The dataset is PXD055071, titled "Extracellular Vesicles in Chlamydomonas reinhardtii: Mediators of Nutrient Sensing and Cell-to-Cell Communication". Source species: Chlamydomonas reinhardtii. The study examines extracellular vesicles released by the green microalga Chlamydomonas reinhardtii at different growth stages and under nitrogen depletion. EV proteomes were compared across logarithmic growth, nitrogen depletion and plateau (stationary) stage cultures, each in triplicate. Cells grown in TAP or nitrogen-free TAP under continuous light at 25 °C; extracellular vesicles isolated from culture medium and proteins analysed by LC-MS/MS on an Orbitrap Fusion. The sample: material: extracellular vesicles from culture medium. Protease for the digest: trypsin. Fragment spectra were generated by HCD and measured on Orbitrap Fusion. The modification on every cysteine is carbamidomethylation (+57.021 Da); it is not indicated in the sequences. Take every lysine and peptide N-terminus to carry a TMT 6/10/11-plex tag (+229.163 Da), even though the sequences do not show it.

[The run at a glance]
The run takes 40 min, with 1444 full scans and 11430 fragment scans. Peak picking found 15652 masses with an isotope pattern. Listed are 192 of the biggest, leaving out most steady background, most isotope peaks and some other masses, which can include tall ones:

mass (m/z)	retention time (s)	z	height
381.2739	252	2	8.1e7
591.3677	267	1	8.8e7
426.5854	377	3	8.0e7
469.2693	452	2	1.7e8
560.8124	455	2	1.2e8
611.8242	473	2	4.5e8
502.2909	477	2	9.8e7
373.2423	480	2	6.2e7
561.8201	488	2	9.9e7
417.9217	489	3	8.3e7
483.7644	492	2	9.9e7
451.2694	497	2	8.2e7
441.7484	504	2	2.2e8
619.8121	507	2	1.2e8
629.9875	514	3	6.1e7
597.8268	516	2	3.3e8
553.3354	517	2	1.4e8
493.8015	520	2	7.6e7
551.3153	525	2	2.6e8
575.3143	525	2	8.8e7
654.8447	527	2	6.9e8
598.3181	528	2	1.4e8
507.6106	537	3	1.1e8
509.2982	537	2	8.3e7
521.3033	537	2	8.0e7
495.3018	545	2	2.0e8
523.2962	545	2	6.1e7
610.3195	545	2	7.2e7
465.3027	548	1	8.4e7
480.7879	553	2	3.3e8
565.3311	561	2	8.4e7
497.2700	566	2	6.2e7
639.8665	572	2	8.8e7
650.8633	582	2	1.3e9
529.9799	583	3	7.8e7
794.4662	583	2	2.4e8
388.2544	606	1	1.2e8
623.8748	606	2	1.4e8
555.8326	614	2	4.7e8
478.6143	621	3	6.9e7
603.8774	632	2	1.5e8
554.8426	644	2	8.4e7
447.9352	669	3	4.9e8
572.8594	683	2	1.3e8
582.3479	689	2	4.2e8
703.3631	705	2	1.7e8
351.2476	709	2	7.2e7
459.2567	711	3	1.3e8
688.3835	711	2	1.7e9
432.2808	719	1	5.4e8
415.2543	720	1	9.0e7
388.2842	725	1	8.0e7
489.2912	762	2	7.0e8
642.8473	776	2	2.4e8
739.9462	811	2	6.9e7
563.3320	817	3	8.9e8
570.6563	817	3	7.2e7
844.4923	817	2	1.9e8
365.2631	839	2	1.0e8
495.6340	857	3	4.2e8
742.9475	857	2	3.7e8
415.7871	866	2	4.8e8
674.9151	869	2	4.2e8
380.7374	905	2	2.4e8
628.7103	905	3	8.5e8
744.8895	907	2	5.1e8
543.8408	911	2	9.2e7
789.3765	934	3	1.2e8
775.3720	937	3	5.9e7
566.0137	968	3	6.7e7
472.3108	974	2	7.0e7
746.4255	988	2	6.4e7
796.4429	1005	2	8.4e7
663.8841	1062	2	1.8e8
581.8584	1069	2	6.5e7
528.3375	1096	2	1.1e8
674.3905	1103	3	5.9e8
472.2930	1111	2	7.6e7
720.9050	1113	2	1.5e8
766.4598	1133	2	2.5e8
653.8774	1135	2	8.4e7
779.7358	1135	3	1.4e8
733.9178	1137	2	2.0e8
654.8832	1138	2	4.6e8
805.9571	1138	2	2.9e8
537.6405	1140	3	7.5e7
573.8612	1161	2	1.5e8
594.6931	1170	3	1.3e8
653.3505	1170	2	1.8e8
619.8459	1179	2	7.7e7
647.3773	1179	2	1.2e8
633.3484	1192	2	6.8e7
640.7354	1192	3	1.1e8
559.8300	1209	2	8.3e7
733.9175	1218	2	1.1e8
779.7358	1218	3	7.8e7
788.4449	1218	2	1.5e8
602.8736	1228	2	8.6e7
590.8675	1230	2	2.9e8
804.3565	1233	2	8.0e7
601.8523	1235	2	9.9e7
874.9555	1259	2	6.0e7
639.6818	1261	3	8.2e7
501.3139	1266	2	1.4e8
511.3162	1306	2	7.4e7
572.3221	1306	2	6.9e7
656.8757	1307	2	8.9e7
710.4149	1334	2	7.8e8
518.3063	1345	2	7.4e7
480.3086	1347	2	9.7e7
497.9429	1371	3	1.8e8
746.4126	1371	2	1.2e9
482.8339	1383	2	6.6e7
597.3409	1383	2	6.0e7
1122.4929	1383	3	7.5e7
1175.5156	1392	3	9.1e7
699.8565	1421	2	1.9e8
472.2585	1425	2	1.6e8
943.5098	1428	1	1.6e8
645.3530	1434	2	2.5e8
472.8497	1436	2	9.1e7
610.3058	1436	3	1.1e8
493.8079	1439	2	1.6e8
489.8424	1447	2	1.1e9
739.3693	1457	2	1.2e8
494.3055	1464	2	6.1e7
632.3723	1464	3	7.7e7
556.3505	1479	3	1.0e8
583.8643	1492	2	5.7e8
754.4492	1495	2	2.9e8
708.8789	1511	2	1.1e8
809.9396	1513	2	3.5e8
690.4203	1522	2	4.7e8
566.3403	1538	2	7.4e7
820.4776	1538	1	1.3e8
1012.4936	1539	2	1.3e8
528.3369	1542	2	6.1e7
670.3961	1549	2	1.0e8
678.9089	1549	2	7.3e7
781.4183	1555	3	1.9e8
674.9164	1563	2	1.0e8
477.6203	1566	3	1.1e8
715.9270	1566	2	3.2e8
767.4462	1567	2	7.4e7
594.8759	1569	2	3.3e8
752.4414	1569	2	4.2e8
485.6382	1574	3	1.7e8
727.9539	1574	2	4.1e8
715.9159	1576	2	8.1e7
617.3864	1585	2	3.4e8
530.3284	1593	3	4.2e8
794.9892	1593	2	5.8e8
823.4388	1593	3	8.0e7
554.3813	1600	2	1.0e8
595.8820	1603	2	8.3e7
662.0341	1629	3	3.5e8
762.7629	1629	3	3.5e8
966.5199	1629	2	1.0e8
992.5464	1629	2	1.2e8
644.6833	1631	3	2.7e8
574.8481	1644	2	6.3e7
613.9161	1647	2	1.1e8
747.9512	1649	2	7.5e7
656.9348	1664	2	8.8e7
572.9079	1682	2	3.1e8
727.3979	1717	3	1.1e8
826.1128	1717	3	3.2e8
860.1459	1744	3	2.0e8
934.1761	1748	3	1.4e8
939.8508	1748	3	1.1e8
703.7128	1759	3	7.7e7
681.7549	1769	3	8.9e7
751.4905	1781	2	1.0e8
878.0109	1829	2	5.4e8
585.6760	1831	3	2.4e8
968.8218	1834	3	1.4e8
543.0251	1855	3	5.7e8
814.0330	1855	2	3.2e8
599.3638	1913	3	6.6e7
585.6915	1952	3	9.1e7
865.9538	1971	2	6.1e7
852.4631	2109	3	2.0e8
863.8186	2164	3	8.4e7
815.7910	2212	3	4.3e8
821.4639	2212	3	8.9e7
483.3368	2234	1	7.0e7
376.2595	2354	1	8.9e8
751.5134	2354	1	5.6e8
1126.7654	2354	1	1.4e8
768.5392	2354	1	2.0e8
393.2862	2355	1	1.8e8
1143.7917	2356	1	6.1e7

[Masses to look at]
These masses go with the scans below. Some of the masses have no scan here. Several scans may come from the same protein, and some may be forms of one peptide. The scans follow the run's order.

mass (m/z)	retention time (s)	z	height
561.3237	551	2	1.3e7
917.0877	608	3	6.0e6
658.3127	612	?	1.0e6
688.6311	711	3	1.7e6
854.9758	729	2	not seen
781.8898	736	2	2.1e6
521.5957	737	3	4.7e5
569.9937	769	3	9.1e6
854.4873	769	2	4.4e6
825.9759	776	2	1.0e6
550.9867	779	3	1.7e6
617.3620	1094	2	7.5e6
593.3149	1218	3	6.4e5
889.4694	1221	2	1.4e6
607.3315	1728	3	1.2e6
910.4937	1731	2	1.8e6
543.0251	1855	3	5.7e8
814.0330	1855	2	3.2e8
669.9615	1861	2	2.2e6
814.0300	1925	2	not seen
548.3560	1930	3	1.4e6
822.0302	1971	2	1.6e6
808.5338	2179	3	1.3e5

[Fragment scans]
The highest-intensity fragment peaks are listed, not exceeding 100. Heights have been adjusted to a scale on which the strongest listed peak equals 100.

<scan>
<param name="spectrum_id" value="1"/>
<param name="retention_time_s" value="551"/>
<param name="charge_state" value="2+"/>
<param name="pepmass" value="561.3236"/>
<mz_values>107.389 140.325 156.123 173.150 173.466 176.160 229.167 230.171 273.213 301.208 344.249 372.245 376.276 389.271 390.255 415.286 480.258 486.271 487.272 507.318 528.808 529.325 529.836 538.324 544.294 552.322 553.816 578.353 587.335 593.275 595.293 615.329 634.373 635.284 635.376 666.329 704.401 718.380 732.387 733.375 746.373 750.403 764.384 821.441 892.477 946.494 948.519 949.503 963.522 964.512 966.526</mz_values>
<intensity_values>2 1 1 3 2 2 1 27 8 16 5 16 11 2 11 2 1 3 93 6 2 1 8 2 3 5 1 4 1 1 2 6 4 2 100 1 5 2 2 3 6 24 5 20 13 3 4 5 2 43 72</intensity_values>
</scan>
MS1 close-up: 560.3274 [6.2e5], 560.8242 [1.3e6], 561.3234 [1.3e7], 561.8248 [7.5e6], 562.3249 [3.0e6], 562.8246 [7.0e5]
Candidate: AAN(+0.98)GAMK, 99%
Source protein: Uncharacterized protein (CHLRE_09g392867v5, A0A2K3DCH9)
Assigned peaks:
tag ion 230.171
a1 273.213
b1 301.208
a2 344.249
b2 372.245
y1 376.276
b3 487.272
y2 507.318
b4 544.294
parent-H2O^2 552.322
y3 578.353
a5 587.335
b5 615.329
y4 635.376
a6 718.380
y5-NH3 733.375
b6 746.373
y5 750.403
y6 821.441

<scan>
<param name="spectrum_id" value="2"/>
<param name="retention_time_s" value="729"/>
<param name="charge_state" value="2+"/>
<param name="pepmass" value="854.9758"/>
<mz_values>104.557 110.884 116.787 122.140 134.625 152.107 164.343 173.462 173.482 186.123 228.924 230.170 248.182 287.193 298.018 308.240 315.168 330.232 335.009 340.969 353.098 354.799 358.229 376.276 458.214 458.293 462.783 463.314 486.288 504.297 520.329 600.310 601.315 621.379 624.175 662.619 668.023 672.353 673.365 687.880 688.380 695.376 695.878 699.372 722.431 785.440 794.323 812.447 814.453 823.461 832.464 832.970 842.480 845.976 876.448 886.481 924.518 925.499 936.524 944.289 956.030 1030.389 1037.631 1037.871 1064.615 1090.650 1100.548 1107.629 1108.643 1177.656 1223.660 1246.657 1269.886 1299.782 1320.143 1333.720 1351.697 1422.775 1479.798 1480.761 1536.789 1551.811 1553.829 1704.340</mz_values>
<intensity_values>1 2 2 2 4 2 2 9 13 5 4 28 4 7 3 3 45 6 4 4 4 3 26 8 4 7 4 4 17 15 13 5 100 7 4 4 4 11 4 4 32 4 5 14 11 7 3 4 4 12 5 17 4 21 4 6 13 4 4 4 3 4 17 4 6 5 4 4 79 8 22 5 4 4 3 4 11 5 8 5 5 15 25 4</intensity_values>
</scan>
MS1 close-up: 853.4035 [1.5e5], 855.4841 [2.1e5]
Candidate: GAQN(+0.98)ALTTTTGSK, 99%
Source protein: Uncharacterized protein (CHLRE_09g392867v5, A0A2K3DCH9)
Assigned peaks:
tag ion 230.170
b1 287.193
a2 330.232
b2 358.229
y1 376.276
a3 458.293
y2 463.314
b3 486.288
y3 520.329
b4 601.315
y4 621.379
b5 672.353
y5 722.431
b6 785.440
y6 823.461
parent-H2O^2 845.976
b7 886.481
y7 924.518
y9-H2O 1090.650
y9 1108.643
y10 1223.660
b11 1246.657
y11-H2O 1333.720
y12 1422.775

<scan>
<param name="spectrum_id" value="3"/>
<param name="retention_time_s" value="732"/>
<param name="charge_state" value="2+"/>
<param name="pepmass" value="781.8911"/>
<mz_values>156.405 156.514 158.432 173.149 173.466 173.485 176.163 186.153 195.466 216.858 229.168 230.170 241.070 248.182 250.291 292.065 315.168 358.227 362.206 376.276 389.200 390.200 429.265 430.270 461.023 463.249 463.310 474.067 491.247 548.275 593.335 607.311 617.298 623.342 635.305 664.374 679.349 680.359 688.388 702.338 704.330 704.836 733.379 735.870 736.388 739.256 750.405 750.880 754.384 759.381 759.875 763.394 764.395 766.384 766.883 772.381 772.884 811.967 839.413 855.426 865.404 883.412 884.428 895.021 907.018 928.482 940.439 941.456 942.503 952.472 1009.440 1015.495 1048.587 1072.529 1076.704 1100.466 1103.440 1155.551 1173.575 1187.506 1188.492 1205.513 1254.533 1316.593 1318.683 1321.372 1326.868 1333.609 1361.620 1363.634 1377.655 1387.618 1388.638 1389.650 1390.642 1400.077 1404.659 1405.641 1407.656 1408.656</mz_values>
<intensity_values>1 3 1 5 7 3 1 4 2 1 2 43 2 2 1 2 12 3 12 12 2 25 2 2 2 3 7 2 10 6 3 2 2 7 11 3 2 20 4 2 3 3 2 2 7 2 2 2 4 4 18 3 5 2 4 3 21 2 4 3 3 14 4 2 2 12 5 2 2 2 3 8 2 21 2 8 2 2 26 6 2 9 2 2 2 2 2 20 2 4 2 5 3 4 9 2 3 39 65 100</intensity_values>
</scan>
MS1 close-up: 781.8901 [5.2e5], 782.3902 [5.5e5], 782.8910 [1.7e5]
Candidate: CTGSFTGCSK, 99%
Source protein: Uncharacterized protein (CHLRE_09g392867v5, A0A2K3DCH9)
Assigned peaks:
tag ion 230.170
a1 362.206
y1 376.276
b1 390.200
a2 463.249
y2 463.310
b2 491.247
b3 548.275
a4 607.311
b4-H2O 617.298
y3 623.342
b4 635.305
y4 680.359
y5-H2O 763.394
y5-NH3 764.395
parent-H2O^2 772.884
a6 855.426
b6-H2O 865.404
b6 883.412
y6 928.482
b7 940.439
y7 1015.495
y8 1072.529
b8 1100.466
y9-H2O 1155.551
y9 1173.575
b9 1187.506

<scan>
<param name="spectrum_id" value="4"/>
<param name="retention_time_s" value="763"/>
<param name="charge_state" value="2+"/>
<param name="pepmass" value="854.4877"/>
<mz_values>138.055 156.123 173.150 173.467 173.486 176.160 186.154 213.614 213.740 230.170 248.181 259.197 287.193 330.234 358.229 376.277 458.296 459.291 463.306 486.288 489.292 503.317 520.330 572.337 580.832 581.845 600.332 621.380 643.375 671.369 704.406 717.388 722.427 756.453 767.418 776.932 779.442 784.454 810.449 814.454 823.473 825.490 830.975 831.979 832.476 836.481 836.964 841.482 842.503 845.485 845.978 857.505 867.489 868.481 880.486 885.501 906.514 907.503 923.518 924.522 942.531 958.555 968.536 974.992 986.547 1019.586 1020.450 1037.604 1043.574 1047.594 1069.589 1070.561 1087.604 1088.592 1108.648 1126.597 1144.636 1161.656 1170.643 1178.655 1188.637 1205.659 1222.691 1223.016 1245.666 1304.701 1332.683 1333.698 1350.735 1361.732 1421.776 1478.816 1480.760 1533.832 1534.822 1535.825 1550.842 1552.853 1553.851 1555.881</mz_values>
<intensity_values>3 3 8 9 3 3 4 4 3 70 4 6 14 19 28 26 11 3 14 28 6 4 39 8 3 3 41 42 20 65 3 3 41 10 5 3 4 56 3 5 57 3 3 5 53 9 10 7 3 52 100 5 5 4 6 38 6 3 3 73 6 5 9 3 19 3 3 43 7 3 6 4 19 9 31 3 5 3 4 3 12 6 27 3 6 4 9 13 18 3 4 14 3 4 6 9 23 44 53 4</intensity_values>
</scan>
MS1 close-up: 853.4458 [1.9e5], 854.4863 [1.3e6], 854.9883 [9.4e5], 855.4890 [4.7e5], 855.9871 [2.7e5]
Compared with scan 2, the neutral mass is about 0.98 Da lighter. Shared peaks include scan 2's y1, y2, y3, y4, y5, y6, y7 and y9. Moved by the same mass: scan 2's b4 to 600.332, b5 to 671.369, b6 to 784.454, b7 to 885.501, b11 to 1245.666.
Candidate: GAQNALTTTTGSK, 99%
Source protein: Uncharacterized protein (CHLRE_09g392867v5, A0A2K3DCH9)
Assigned peaks:
tag ion 230.170
a1 259.197
b1 287.193
a2 330.234
b2 358.229
y1 376.277
a3 458.296
y2 463.306
b3 486.288
y3 520.330
a4 572.337
b4 600.332
y4 621.380
a5 643.375
b5 671.369
y5 722.427
a6 756.453
b6-NH3 767.418
b6 784.454
y6 823.473
parent-H2O^2 845.485
parent-NH3^2 845.978
a7 857.505
b7-H2O 867.489
b7-NH3 868.481
b7 885.501
y7-H2O 906.514
y7-NH3 907.503
y7 924.522
a8 958.555
b8-H2O 968.536
b8 986.547
y8-H2O 1019.586
y8 1037.604
b9-H2O 1069.589
b9-NH3 1070.561
b9 1087.604
y9 1108.648
b10-H2O 1170.643
b10 1188.637
y10-NH3 1205.659
y10 1222.691
b11 1245.666
y11 1350.735
y12 1421.776

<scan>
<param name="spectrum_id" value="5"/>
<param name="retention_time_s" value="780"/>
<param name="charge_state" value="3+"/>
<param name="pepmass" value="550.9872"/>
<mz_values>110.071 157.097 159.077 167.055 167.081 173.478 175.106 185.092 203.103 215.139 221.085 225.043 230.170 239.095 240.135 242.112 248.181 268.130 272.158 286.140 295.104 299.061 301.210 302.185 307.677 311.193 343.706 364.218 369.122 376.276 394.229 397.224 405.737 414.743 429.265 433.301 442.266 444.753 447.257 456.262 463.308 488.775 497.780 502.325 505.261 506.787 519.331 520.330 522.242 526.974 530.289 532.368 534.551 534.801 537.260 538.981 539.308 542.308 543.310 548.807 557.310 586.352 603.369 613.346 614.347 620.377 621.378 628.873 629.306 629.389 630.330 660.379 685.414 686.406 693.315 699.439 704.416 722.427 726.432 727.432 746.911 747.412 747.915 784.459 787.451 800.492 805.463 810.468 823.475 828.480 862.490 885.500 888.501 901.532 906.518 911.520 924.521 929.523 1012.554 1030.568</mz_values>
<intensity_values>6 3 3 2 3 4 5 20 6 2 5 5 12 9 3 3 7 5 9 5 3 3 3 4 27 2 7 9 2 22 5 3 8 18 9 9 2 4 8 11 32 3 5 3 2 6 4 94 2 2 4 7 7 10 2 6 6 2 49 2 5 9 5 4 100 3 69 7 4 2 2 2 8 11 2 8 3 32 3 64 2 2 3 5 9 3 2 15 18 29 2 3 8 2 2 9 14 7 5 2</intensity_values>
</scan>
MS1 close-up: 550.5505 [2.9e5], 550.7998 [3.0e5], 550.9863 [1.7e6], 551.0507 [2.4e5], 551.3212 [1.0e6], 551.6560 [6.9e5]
Compared with scan 4, this peptide measures about 57.02 Da lighter. Recurring here: scan 4's y1, y2, y3, y4, y5, y6 and y7. Shifted by that mass: that scan's b2 to 301.210 (b1 here), b3 to 429.265 (b2 here), b4 to 543.310 (b3 here), b5 to 614.347 (b4 here), b6 to 727.432 (b5 here).
Candidate: AQNALTTTTGSK, 99%
Source protein: Uncharacterized protein (CHLRE_09g392867v5, A0A2K3DCH9)
Assigned peaks:
TG internal 159.077
TT-CO internal 175.106
TT-H2O internal 185.092
TT internal 203.103
LT internal 215.139
tag ion 230.170
b1 301.210
y4-H2O^2 302.185
y4^2 311.193
y1 376.276
b2 429.265
y2 463.308
y3-H2O 502.325
y3 520.330
b3 543.310
a4 586.352
y4-H2O 603.369
b4 614.347
y4 621.378
a5 699.439
y5-H2O 704.416
y5 722.427
b5 727.432
y6-H2O 805.463
b6-H2O 810.468
y6 823.475
b6 828.480
a7 901.532
y7-H2O 906.518
b7-H2O 911.520
y7 924.521
b7 929.523
b8-H2O 1012.554
b8 1030.568

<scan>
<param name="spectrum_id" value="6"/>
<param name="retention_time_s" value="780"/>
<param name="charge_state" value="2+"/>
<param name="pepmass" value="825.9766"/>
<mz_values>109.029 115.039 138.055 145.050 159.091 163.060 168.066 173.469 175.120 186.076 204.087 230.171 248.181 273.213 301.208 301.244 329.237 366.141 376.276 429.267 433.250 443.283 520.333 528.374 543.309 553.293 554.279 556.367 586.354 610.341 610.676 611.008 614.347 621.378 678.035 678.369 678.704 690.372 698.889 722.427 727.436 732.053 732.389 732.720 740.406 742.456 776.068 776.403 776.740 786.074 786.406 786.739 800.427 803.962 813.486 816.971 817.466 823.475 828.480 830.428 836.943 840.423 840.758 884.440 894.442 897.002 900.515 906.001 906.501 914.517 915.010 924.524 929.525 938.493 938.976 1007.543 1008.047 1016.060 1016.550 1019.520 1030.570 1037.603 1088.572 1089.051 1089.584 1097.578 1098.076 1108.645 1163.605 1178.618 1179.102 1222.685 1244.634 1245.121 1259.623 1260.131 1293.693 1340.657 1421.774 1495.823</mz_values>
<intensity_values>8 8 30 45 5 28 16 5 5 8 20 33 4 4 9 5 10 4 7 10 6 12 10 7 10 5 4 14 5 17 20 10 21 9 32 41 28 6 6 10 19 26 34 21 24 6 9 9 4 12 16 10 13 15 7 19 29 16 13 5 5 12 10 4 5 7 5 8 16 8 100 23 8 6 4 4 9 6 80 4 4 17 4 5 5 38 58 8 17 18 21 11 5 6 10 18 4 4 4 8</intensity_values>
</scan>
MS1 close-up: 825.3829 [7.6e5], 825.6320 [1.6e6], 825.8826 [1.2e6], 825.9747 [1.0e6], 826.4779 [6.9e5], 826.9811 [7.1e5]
Same neutral mass as scan 5, in a different charge state and at about the same time. The peaks in common include that scan's b7, b8, y1, y3, y4, y5, y6 and y7.
Candidate: AQNALTTTTGSK, 99%
Source protein: Uncharacterized protein (CHLRE_09g392867v5, A0A2K3DCH9)
Assigned peaks:
tag ion 230.171
a1 273.213
b1 301.208
y1 376.276
b2 429.267
y3 520.333
b3 543.309
a4 586.354
b4 614.347
y4 621.378
y5 722.427
b5 727.436
parent-H2O^2 816.971
parent-NH3^2 817.466
y6 823.475
b6 828.480
y7 924.524
b7 929.525
b8 1030.570
y8 1037.603
y9 1108.645
y10 1222.685

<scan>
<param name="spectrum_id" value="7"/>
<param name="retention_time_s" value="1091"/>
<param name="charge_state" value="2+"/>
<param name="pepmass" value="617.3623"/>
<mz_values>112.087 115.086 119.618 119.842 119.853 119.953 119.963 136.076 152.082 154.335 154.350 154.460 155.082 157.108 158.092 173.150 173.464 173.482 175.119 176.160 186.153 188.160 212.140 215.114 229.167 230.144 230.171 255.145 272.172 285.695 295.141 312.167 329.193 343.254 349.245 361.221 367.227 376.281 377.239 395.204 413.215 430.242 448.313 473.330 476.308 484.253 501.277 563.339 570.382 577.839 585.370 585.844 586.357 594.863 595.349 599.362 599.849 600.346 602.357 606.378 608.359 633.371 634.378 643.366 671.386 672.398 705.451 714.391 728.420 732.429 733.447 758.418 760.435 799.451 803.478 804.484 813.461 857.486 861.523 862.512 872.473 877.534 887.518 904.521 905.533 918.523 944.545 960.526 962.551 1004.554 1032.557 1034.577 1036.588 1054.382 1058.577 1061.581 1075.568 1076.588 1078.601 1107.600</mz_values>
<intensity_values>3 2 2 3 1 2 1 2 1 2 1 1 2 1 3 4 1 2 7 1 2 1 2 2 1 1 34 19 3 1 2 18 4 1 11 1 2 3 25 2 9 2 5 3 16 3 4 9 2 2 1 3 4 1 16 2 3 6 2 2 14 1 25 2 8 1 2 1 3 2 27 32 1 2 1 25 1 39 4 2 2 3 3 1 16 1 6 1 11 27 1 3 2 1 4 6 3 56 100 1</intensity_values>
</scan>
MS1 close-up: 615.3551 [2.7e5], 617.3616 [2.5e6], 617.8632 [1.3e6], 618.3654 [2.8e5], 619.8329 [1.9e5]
Candidate: FVSAVATGPR, 99%
Source protein: Uncharacterized protein (CHLRE_09g392867v5, A0A2K3DCH9)
Assigned peaks:
imm. R-NH3 112.087
GP internal 155.082
y1-H2O 157.108
y1-NH3 158.092
y1 175.119
tag ion 230.171
y2-NH3 255.145
y2 272.172
y3-NH3 312.167
y3 329.193
a1 349.245
b1 377.239
y4-NH3 413.215
y4 430.242
a2 448.313
b2 476.308
y5-NH3 484.253
y5 501.277
b3 563.339
y6 600.346
parent-H2O^2 608.359
b4 634.378
y7 671.386
a5 705.451
b5 733.447
y8 758.418
b6 804.484
y9 857.486
a7 877.534
b7-H2O 887.518
b7 905.533
b8-H2O 944.545
b8 962.551

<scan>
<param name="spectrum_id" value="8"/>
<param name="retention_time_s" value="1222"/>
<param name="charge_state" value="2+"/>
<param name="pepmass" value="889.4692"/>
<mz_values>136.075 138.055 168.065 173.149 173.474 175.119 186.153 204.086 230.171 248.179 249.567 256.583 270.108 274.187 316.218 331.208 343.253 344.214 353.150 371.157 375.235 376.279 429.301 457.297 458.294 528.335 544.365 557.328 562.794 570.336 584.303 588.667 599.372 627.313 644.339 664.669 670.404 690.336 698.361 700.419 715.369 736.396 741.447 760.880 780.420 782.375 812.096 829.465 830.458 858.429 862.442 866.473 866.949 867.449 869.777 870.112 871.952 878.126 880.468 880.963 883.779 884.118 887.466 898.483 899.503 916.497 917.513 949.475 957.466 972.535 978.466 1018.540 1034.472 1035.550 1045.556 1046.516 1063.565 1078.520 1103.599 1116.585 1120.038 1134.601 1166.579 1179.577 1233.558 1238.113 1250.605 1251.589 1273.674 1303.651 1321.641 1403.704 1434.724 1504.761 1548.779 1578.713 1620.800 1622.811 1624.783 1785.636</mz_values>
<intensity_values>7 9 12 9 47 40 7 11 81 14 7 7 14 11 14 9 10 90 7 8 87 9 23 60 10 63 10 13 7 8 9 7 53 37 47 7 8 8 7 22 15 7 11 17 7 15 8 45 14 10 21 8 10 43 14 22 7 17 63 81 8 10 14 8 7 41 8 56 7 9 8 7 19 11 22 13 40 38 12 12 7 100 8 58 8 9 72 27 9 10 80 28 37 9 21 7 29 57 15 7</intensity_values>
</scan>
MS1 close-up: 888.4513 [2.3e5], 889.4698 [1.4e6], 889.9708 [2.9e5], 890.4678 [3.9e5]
Candidate: NLAATESFAPGDTVR, 99%
Source protein: Uncharacterized protein (CHLRE_09g392867v5, A0A2K3DCH9)
Assigned peaks:
y1 175.119
tag ion 230.171
PGD internal 270.108
y2 274.187
a1 316.218
b1 344.214
PGDT internal 371.157
y3 375.235
a2 429.301
b2 457.297
b3 528.335
b4 599.372
y6-NH3 627.313
y6 644.339
b5 700.419
y7 715.369
b6 829.465
y8 862.442
parent-H2O^2 880.468
parent-NH3^2 880.963
b7-H2O 898.483
b7 916.497
y9 949.475
b8-H2O 1045.556
b8 1063.565
y10 1078.520
b9-H2O 1116.585
b9 1134.601
y11 1179.577
y12 1250.605
y13 1321.641
b12 1403.704
y14 1434.724
b13 1504.761

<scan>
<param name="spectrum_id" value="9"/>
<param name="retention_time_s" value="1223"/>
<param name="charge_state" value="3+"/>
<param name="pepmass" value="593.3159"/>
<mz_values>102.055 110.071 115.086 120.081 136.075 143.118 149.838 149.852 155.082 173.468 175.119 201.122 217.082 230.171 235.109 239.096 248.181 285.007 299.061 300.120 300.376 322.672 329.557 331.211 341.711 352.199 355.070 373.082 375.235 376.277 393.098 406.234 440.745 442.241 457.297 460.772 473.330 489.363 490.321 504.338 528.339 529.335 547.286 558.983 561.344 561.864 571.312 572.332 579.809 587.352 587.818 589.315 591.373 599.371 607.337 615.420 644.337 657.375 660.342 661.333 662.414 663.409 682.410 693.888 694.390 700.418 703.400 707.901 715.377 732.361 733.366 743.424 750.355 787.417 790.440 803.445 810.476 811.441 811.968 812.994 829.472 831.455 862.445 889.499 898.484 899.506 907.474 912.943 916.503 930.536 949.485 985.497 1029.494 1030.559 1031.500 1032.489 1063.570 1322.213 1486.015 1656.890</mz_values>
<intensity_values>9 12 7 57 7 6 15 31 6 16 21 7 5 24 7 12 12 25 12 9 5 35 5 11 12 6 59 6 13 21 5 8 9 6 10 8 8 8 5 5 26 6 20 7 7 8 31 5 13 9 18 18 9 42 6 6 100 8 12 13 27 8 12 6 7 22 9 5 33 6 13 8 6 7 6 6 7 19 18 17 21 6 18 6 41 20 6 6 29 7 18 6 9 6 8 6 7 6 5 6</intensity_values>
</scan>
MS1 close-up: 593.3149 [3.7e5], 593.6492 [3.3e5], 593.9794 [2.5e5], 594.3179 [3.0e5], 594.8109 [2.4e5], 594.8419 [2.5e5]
The same neutral mass as scan 8, at another charge and at about the same time. Recurring here: that scan's b7, b8, y1, y3, y6, y7, y8 and y9.
Candidate: NLAATESFAPGDTVR, 99%
Source protein: Uncharacterized protein (CHLRE_09g392867v5, A0A2K3DCH9)
Assigned peaks:
imm. E 102.055
imm. F 120.081
y1 175.119
tag ion 230.171
y6^2 322.672
y3 375.235
b2 457.297
b3 528.339
y5 547.286
b4 599.371
y6 644.337
y13^2 661.333
b5-H2O 682.410
b5 700.418
y7 715.377
b6-H2O 811.441
b6 829.472
y8 862.445
b7-H2O 898.484
b7 916.503
y9 949.485
b8 1063.570

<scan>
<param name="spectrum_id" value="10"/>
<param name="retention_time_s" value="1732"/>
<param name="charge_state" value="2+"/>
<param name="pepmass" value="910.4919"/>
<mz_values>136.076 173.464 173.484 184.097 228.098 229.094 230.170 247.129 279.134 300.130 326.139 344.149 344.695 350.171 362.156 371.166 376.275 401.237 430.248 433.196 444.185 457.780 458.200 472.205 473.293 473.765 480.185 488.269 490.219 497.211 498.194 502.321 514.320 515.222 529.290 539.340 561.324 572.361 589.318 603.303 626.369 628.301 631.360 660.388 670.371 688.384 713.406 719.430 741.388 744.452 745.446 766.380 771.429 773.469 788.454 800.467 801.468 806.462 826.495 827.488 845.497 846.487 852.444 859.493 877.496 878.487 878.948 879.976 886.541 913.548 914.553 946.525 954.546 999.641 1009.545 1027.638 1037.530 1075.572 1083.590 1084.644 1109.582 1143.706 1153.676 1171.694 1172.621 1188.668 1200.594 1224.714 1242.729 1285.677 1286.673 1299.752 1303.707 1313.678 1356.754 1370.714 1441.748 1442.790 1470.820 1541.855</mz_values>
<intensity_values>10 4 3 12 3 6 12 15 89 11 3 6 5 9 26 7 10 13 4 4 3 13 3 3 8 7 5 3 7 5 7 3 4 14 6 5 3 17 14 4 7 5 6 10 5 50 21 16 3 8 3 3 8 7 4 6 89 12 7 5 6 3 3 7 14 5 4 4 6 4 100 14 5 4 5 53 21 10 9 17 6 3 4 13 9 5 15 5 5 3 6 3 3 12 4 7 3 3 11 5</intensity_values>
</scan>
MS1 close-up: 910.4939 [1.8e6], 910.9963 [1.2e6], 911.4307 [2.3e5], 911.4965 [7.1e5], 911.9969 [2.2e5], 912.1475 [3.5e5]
Candidate: SGNTVLLIGSAGGNAPY, 99%
Source protein: Uncharacterized protein (CHLRE_09g392867v5, A0A2K3DCH9)
Assigned peaks:
imm. Y 136.076
GGN internal 229.094
tag ion 230.170
y2 279.134
AGGN internal 300.130
y3 350.171
b3 488.269
a4 561.324
b4 589.318
a5 660.388
b5-H2O 670.371
b5 688.384
a6 773.469
b6 801.468
b7 914.553
a8 999.641
b8 1027.638
b9 1084.644
b10-H2O 1153.676
b10 1171.694
b11-H2O 1224.714
b11 1242.729
b12 1299.752
b13 1356.754
b14 1470.820
b15 1541.855

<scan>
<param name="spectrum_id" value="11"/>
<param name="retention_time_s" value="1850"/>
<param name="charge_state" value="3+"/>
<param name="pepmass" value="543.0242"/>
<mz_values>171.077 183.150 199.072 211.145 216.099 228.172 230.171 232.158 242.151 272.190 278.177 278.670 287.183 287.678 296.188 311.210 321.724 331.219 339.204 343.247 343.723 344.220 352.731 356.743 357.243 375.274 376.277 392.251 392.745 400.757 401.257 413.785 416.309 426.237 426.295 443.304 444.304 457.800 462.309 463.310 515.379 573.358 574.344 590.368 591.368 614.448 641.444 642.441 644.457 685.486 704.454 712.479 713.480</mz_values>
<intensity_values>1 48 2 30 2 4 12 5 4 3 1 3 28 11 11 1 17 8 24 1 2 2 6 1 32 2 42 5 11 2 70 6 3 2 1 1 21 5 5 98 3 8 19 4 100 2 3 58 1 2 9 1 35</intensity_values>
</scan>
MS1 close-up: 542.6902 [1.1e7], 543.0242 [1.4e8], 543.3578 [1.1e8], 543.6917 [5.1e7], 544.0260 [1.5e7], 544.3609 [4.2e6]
Candidate: TIVVALPIQSK, 99%
Source protein: Uncharacterized protein (CHLRE_09g392867v5, A0A2K3DCH9)
Assigned peaks:
LP-CO internal 183.150
LP internal 211.145
QS internal 216.099
tag ion 230.171
y2^2 232.158
IQ internal 242.151
y3-H2O^2 287.183
y3-NH3^2 287.678
y3^2 296.188
b1 331.219
PIQ internal 339.204
y4-H2O^2 343.723
y4-NH3^2 344.220
y4^2 352.731
y1 376.277
y5-H2O^2 392.251
y5-NH3^2 392.745
y5^2 401.257
a2 416.309
PIQS internal 426.237
b2-H2O 426.295
b2 444.304
y6^2 457.800
y2 463.310
a3 515.379
y3-H2O 573.358
y3-NH3 574.344
y3 591.368
a4 614.448
b4 642.441
a5 685.486
y4 704.454
b5 713.480

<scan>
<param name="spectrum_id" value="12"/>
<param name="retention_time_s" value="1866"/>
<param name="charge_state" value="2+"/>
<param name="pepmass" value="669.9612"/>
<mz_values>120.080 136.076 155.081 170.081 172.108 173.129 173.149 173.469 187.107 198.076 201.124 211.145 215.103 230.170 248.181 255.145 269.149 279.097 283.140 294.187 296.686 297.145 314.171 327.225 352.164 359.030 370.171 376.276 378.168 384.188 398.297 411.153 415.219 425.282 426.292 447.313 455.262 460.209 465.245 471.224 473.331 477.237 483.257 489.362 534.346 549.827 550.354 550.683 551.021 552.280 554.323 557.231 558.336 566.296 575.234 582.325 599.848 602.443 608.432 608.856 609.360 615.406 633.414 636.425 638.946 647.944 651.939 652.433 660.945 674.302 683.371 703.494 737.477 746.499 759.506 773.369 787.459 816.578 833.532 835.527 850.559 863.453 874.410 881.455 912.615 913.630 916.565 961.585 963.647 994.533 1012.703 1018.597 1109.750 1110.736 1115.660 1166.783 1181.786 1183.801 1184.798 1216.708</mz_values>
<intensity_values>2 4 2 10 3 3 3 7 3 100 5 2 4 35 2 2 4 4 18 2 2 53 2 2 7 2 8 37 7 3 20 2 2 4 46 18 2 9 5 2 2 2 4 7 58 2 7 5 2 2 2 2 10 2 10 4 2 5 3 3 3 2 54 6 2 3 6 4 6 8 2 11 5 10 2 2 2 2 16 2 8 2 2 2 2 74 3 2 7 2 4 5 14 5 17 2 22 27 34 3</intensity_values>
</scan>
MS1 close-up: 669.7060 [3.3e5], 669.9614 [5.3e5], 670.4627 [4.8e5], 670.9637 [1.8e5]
Candidate: PVPITLIK, 99%
Source protein: Uncharacterized protein (CHLRE_09g392867v5, A0A2K3DCH9)
Assigned peaks:
tag ion 230.170
b1 327.225
y1 376.276
a2 398.297
b2 426.292
y2 489.362
y3 602.443
a4 608.432
b4 636.425
y4 703.494
b5 737.477
y5 816.578
b6 850.559
y6 913.630
b7 963.647
y7 1012.703

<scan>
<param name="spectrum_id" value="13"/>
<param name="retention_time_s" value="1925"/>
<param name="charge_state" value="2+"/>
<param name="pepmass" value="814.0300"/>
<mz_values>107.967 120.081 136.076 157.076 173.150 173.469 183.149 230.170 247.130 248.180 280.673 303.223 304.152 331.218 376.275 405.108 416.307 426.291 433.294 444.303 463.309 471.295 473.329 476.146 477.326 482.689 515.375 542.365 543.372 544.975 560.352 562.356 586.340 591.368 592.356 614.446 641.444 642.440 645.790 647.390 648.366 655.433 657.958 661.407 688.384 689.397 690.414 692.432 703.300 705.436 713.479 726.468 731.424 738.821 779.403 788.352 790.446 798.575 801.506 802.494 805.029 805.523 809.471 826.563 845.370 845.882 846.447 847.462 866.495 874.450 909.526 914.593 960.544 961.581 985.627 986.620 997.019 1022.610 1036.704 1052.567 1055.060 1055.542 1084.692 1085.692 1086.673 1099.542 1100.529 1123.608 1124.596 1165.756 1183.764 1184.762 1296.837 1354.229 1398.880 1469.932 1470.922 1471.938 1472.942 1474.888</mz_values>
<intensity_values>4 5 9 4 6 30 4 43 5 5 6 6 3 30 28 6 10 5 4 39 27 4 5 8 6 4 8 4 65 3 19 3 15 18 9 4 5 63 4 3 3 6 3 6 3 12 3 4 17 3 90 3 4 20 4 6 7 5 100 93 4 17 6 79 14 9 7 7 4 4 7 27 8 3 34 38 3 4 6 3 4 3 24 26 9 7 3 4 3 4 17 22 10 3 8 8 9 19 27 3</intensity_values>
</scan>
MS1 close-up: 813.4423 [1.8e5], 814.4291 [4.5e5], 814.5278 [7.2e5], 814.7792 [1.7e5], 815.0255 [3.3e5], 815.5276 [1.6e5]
The same neutral mass as scan 11, in a different charge state. Shared peaks include scan 11's b1, b2, b4, b5, y1, y2 and y3.
Candidate: TIVVALPIQSK, 99%
Source protein: Uncharacterized protein (CHLRE_09g392867v5, A0A2K3DCH9)
Assigned peaks:
tag ion 230.170
a1 303.223
b1 331.218
y1 376.275
a2 416.307
b2-H2O 426.291
b2 444.303
y2 463.309
a3 515.375
b3 543.372
y3 591.368
a4 614.446
b4 642.440
b5 713.479
y5 801.506
parent-H2O^2 805.029
parent-NH3^2 805.523
b6 826.563
y6 914.593
y7 985.627
b8 1036.704
y8 1084.692
y8+i 1085.692
y9-H2O 1165.756
y9 1183.764
y9+i 1184.762

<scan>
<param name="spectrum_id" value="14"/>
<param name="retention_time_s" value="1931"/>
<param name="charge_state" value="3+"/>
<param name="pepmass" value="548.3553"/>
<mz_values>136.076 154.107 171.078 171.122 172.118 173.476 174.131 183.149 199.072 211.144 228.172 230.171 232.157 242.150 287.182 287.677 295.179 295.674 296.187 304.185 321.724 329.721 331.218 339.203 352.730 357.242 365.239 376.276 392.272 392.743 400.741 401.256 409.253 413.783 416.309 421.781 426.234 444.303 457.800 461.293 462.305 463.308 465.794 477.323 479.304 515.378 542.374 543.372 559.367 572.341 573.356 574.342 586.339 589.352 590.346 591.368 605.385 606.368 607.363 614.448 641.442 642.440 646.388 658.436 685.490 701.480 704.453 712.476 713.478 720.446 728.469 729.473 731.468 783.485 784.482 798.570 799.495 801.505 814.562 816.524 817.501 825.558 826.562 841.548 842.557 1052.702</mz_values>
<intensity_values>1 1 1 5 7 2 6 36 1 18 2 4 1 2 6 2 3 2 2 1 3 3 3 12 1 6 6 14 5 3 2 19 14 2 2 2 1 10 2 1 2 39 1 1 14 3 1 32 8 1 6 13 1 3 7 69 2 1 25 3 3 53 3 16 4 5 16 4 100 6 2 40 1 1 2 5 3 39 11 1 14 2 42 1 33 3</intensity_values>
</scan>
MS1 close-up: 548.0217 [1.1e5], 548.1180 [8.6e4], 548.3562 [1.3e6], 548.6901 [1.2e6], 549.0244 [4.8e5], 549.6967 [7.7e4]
Against scan 11, the neutral mass is about 15.99 Da heavier. The peaks in common include that scan's b5, y1, y2, y2^2, y3, y3^2, y4 and y4^2. Moved by the same mass, divided by the ion's charge: scan 11's y5^2 to 409.253, y6^2 to 465.794.
Candidate: TIVVALP(+15.99)IQSK, 70%; or another sequence or form, 30%
Source protein: Uncharacterized protein (CHLRE_09g392867v5, A0A2K3DCH9), if the peptide is right
Assigned peaks:
tag ion 230.171
y2^2 232.157
IQ internal 242.150
y3-H2O^2 287.182
y3-NH3^2 287.677
y3^2 296.187
b1 331.218
y4^2 352.730
y1 376.276
y5-NH3^2 400.741
y5^2 409.253
a2 416.309
b2 444.303
y2 463.308
y6^2 465.794
a3 515.378
b3 543.372
y3-H2O 573.356
y3-NH3 574.342
y3 591.368
a4 614.448
b4 642.440
y4 704.453
b5 713.478
a6 798.570
y5-H2O 799.495
y5 817.501
b6 826.562
b8 1052.702

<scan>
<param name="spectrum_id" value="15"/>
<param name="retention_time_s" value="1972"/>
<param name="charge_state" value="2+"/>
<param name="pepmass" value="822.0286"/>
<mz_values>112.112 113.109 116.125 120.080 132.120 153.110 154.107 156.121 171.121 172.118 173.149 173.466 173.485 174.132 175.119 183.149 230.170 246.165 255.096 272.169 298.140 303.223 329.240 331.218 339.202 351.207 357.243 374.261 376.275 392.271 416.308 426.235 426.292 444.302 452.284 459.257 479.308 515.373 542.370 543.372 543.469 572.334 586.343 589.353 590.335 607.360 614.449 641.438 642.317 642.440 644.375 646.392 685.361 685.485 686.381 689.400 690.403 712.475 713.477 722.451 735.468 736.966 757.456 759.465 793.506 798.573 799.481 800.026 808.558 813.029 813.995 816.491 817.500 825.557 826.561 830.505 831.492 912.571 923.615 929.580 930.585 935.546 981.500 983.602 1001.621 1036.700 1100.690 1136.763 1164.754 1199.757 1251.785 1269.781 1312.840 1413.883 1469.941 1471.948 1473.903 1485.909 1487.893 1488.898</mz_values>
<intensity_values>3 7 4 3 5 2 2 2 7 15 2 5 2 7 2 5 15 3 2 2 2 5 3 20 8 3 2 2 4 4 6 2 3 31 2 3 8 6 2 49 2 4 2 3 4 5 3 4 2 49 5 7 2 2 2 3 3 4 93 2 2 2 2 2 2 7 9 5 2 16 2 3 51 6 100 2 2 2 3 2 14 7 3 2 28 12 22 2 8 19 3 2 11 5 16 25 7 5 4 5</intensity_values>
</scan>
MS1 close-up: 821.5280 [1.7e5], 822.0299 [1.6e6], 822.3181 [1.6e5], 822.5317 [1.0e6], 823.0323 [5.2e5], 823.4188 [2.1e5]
Candidate: no peptide assigned

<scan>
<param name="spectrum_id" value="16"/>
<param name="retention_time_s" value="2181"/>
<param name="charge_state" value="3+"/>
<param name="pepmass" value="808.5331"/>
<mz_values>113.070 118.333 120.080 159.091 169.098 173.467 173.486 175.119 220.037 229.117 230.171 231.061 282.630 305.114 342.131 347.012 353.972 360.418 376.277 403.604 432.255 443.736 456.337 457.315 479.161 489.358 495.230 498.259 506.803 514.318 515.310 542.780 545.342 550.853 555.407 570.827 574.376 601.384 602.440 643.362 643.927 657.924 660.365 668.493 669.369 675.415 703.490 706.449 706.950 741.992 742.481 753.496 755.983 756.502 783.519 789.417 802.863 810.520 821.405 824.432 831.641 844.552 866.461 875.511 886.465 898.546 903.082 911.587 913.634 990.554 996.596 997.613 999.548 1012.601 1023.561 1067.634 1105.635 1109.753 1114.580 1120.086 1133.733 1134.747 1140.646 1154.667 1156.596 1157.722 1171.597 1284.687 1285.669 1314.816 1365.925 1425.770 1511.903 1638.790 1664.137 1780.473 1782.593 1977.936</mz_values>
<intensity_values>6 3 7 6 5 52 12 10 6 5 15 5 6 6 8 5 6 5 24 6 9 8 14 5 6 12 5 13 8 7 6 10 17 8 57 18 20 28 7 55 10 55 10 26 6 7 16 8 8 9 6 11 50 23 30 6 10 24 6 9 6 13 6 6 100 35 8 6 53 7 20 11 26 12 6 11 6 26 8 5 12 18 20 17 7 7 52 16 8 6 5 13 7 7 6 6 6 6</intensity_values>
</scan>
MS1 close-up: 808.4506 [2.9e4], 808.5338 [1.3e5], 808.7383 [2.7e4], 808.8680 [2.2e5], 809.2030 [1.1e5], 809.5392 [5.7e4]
Compared with scan 12, the neutral mass is about 1084.67 Da heavier. The peaks in common include that scan's y1, y2, y3, y4 and y6.
Candidate: ATEIKVTLPVPITLIK, 99%
Source protein: Uncharacterized protein (CHLRE_09g392867v5, A0A2K3DCH9)
Assigned peaks:
tag ion 230.171
y1 376.277
y6^2 457.315
y2 489.358
b6^2 550.853
b7^2 601.384
y3 602.440
b8^2 657.924
y4 703.490
b9^2 706.449
b9^2+i 706.950
b10^2 755.983
parent-NH3^3 802.863
b13^2 911.587
y6 913.634
y8 1109.753
b8 1314.816

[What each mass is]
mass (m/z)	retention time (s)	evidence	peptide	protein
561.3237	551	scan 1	AAN(+0.98)GAMK	Uncharacterized protein (A0A2K3DCH9)
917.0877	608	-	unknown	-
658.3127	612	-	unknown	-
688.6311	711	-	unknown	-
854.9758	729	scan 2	GAQN(+0.98)ALTTTTGSK	Uncharacterized protein (A0A2K3DCH9)
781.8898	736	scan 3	CTGSFTGCSK	Uncharacterized protein (A0A2K3DCH9)
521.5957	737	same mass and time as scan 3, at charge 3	CTGSFTGCSK	Uncharacterized protein (A0A2K3DCH9)
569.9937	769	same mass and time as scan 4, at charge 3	GAQNALTTTTGSK	Uncharacterized protein (A0A2K3DCH9)
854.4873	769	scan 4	GAQNALTTTTGSK	Uncharacterized protein (A0A2K3DCH9)
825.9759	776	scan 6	AQNALTTTTGSK	Uncharacterized protein (A0A2K3DCH9)
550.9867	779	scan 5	AQNALTTTTGSK	Uncharacterized protein (A0A2K3DCH9)
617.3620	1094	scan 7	FVSAVATGPR	Uncharacterized protein (A0A2K3DCH9)
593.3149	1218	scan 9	NLAATESFAPGDTVR	Uncharacterized protein (A0A2K3DCH9)
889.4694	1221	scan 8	NLAATESFAPGDTVR	Uncharacterized protein (A0A2K3DCH9)
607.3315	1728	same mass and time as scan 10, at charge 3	SGNTVLLIGSAGGNAPY	Uncharacterized protein (A0A2K3DCH9)
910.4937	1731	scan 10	SGNTVLLIGSAGGNAPY	Uncharacterized protein (A0A2K3DCH9)
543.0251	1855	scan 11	TIVVALPIQSK	Uncharacterized protein (A0A2K3DCH9)
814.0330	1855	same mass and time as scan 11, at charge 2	TIVVALPIQSK	Uncharacterized protein (A0A2K3DCH9)
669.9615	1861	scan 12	PVPITLIK	Uncharacterized protein (A0A2K3DCH9)
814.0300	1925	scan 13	TIVVALPIQSK	Uncharacterized protein (A0A2K3DCH9)
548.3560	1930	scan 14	TIVVALP(+15.99)IQSK (uncertain)	Uncharacterized protein (A0A2K3DCH9), if the peptide is right
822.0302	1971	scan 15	unknown	-
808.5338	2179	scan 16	ATEIKVTLPVPITLIK	Uncharacterized protein (A0A2K3DCH9)

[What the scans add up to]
- Scans 1, 2, 3, 4, 5, 6, 7, 8, 9, 10, 11, 12, 13 and 16: 10 peptides of Uncharacterized protein (CHLRE_09g392867v5, A0A2K3DCH9). These scans cover residues 1431-1445, 1448-1464, 1486-1501, 1626-1632, 1664-1676, 1898-1918 and 2134-2143 of its 4389 residues. Scan 14 may belong here too.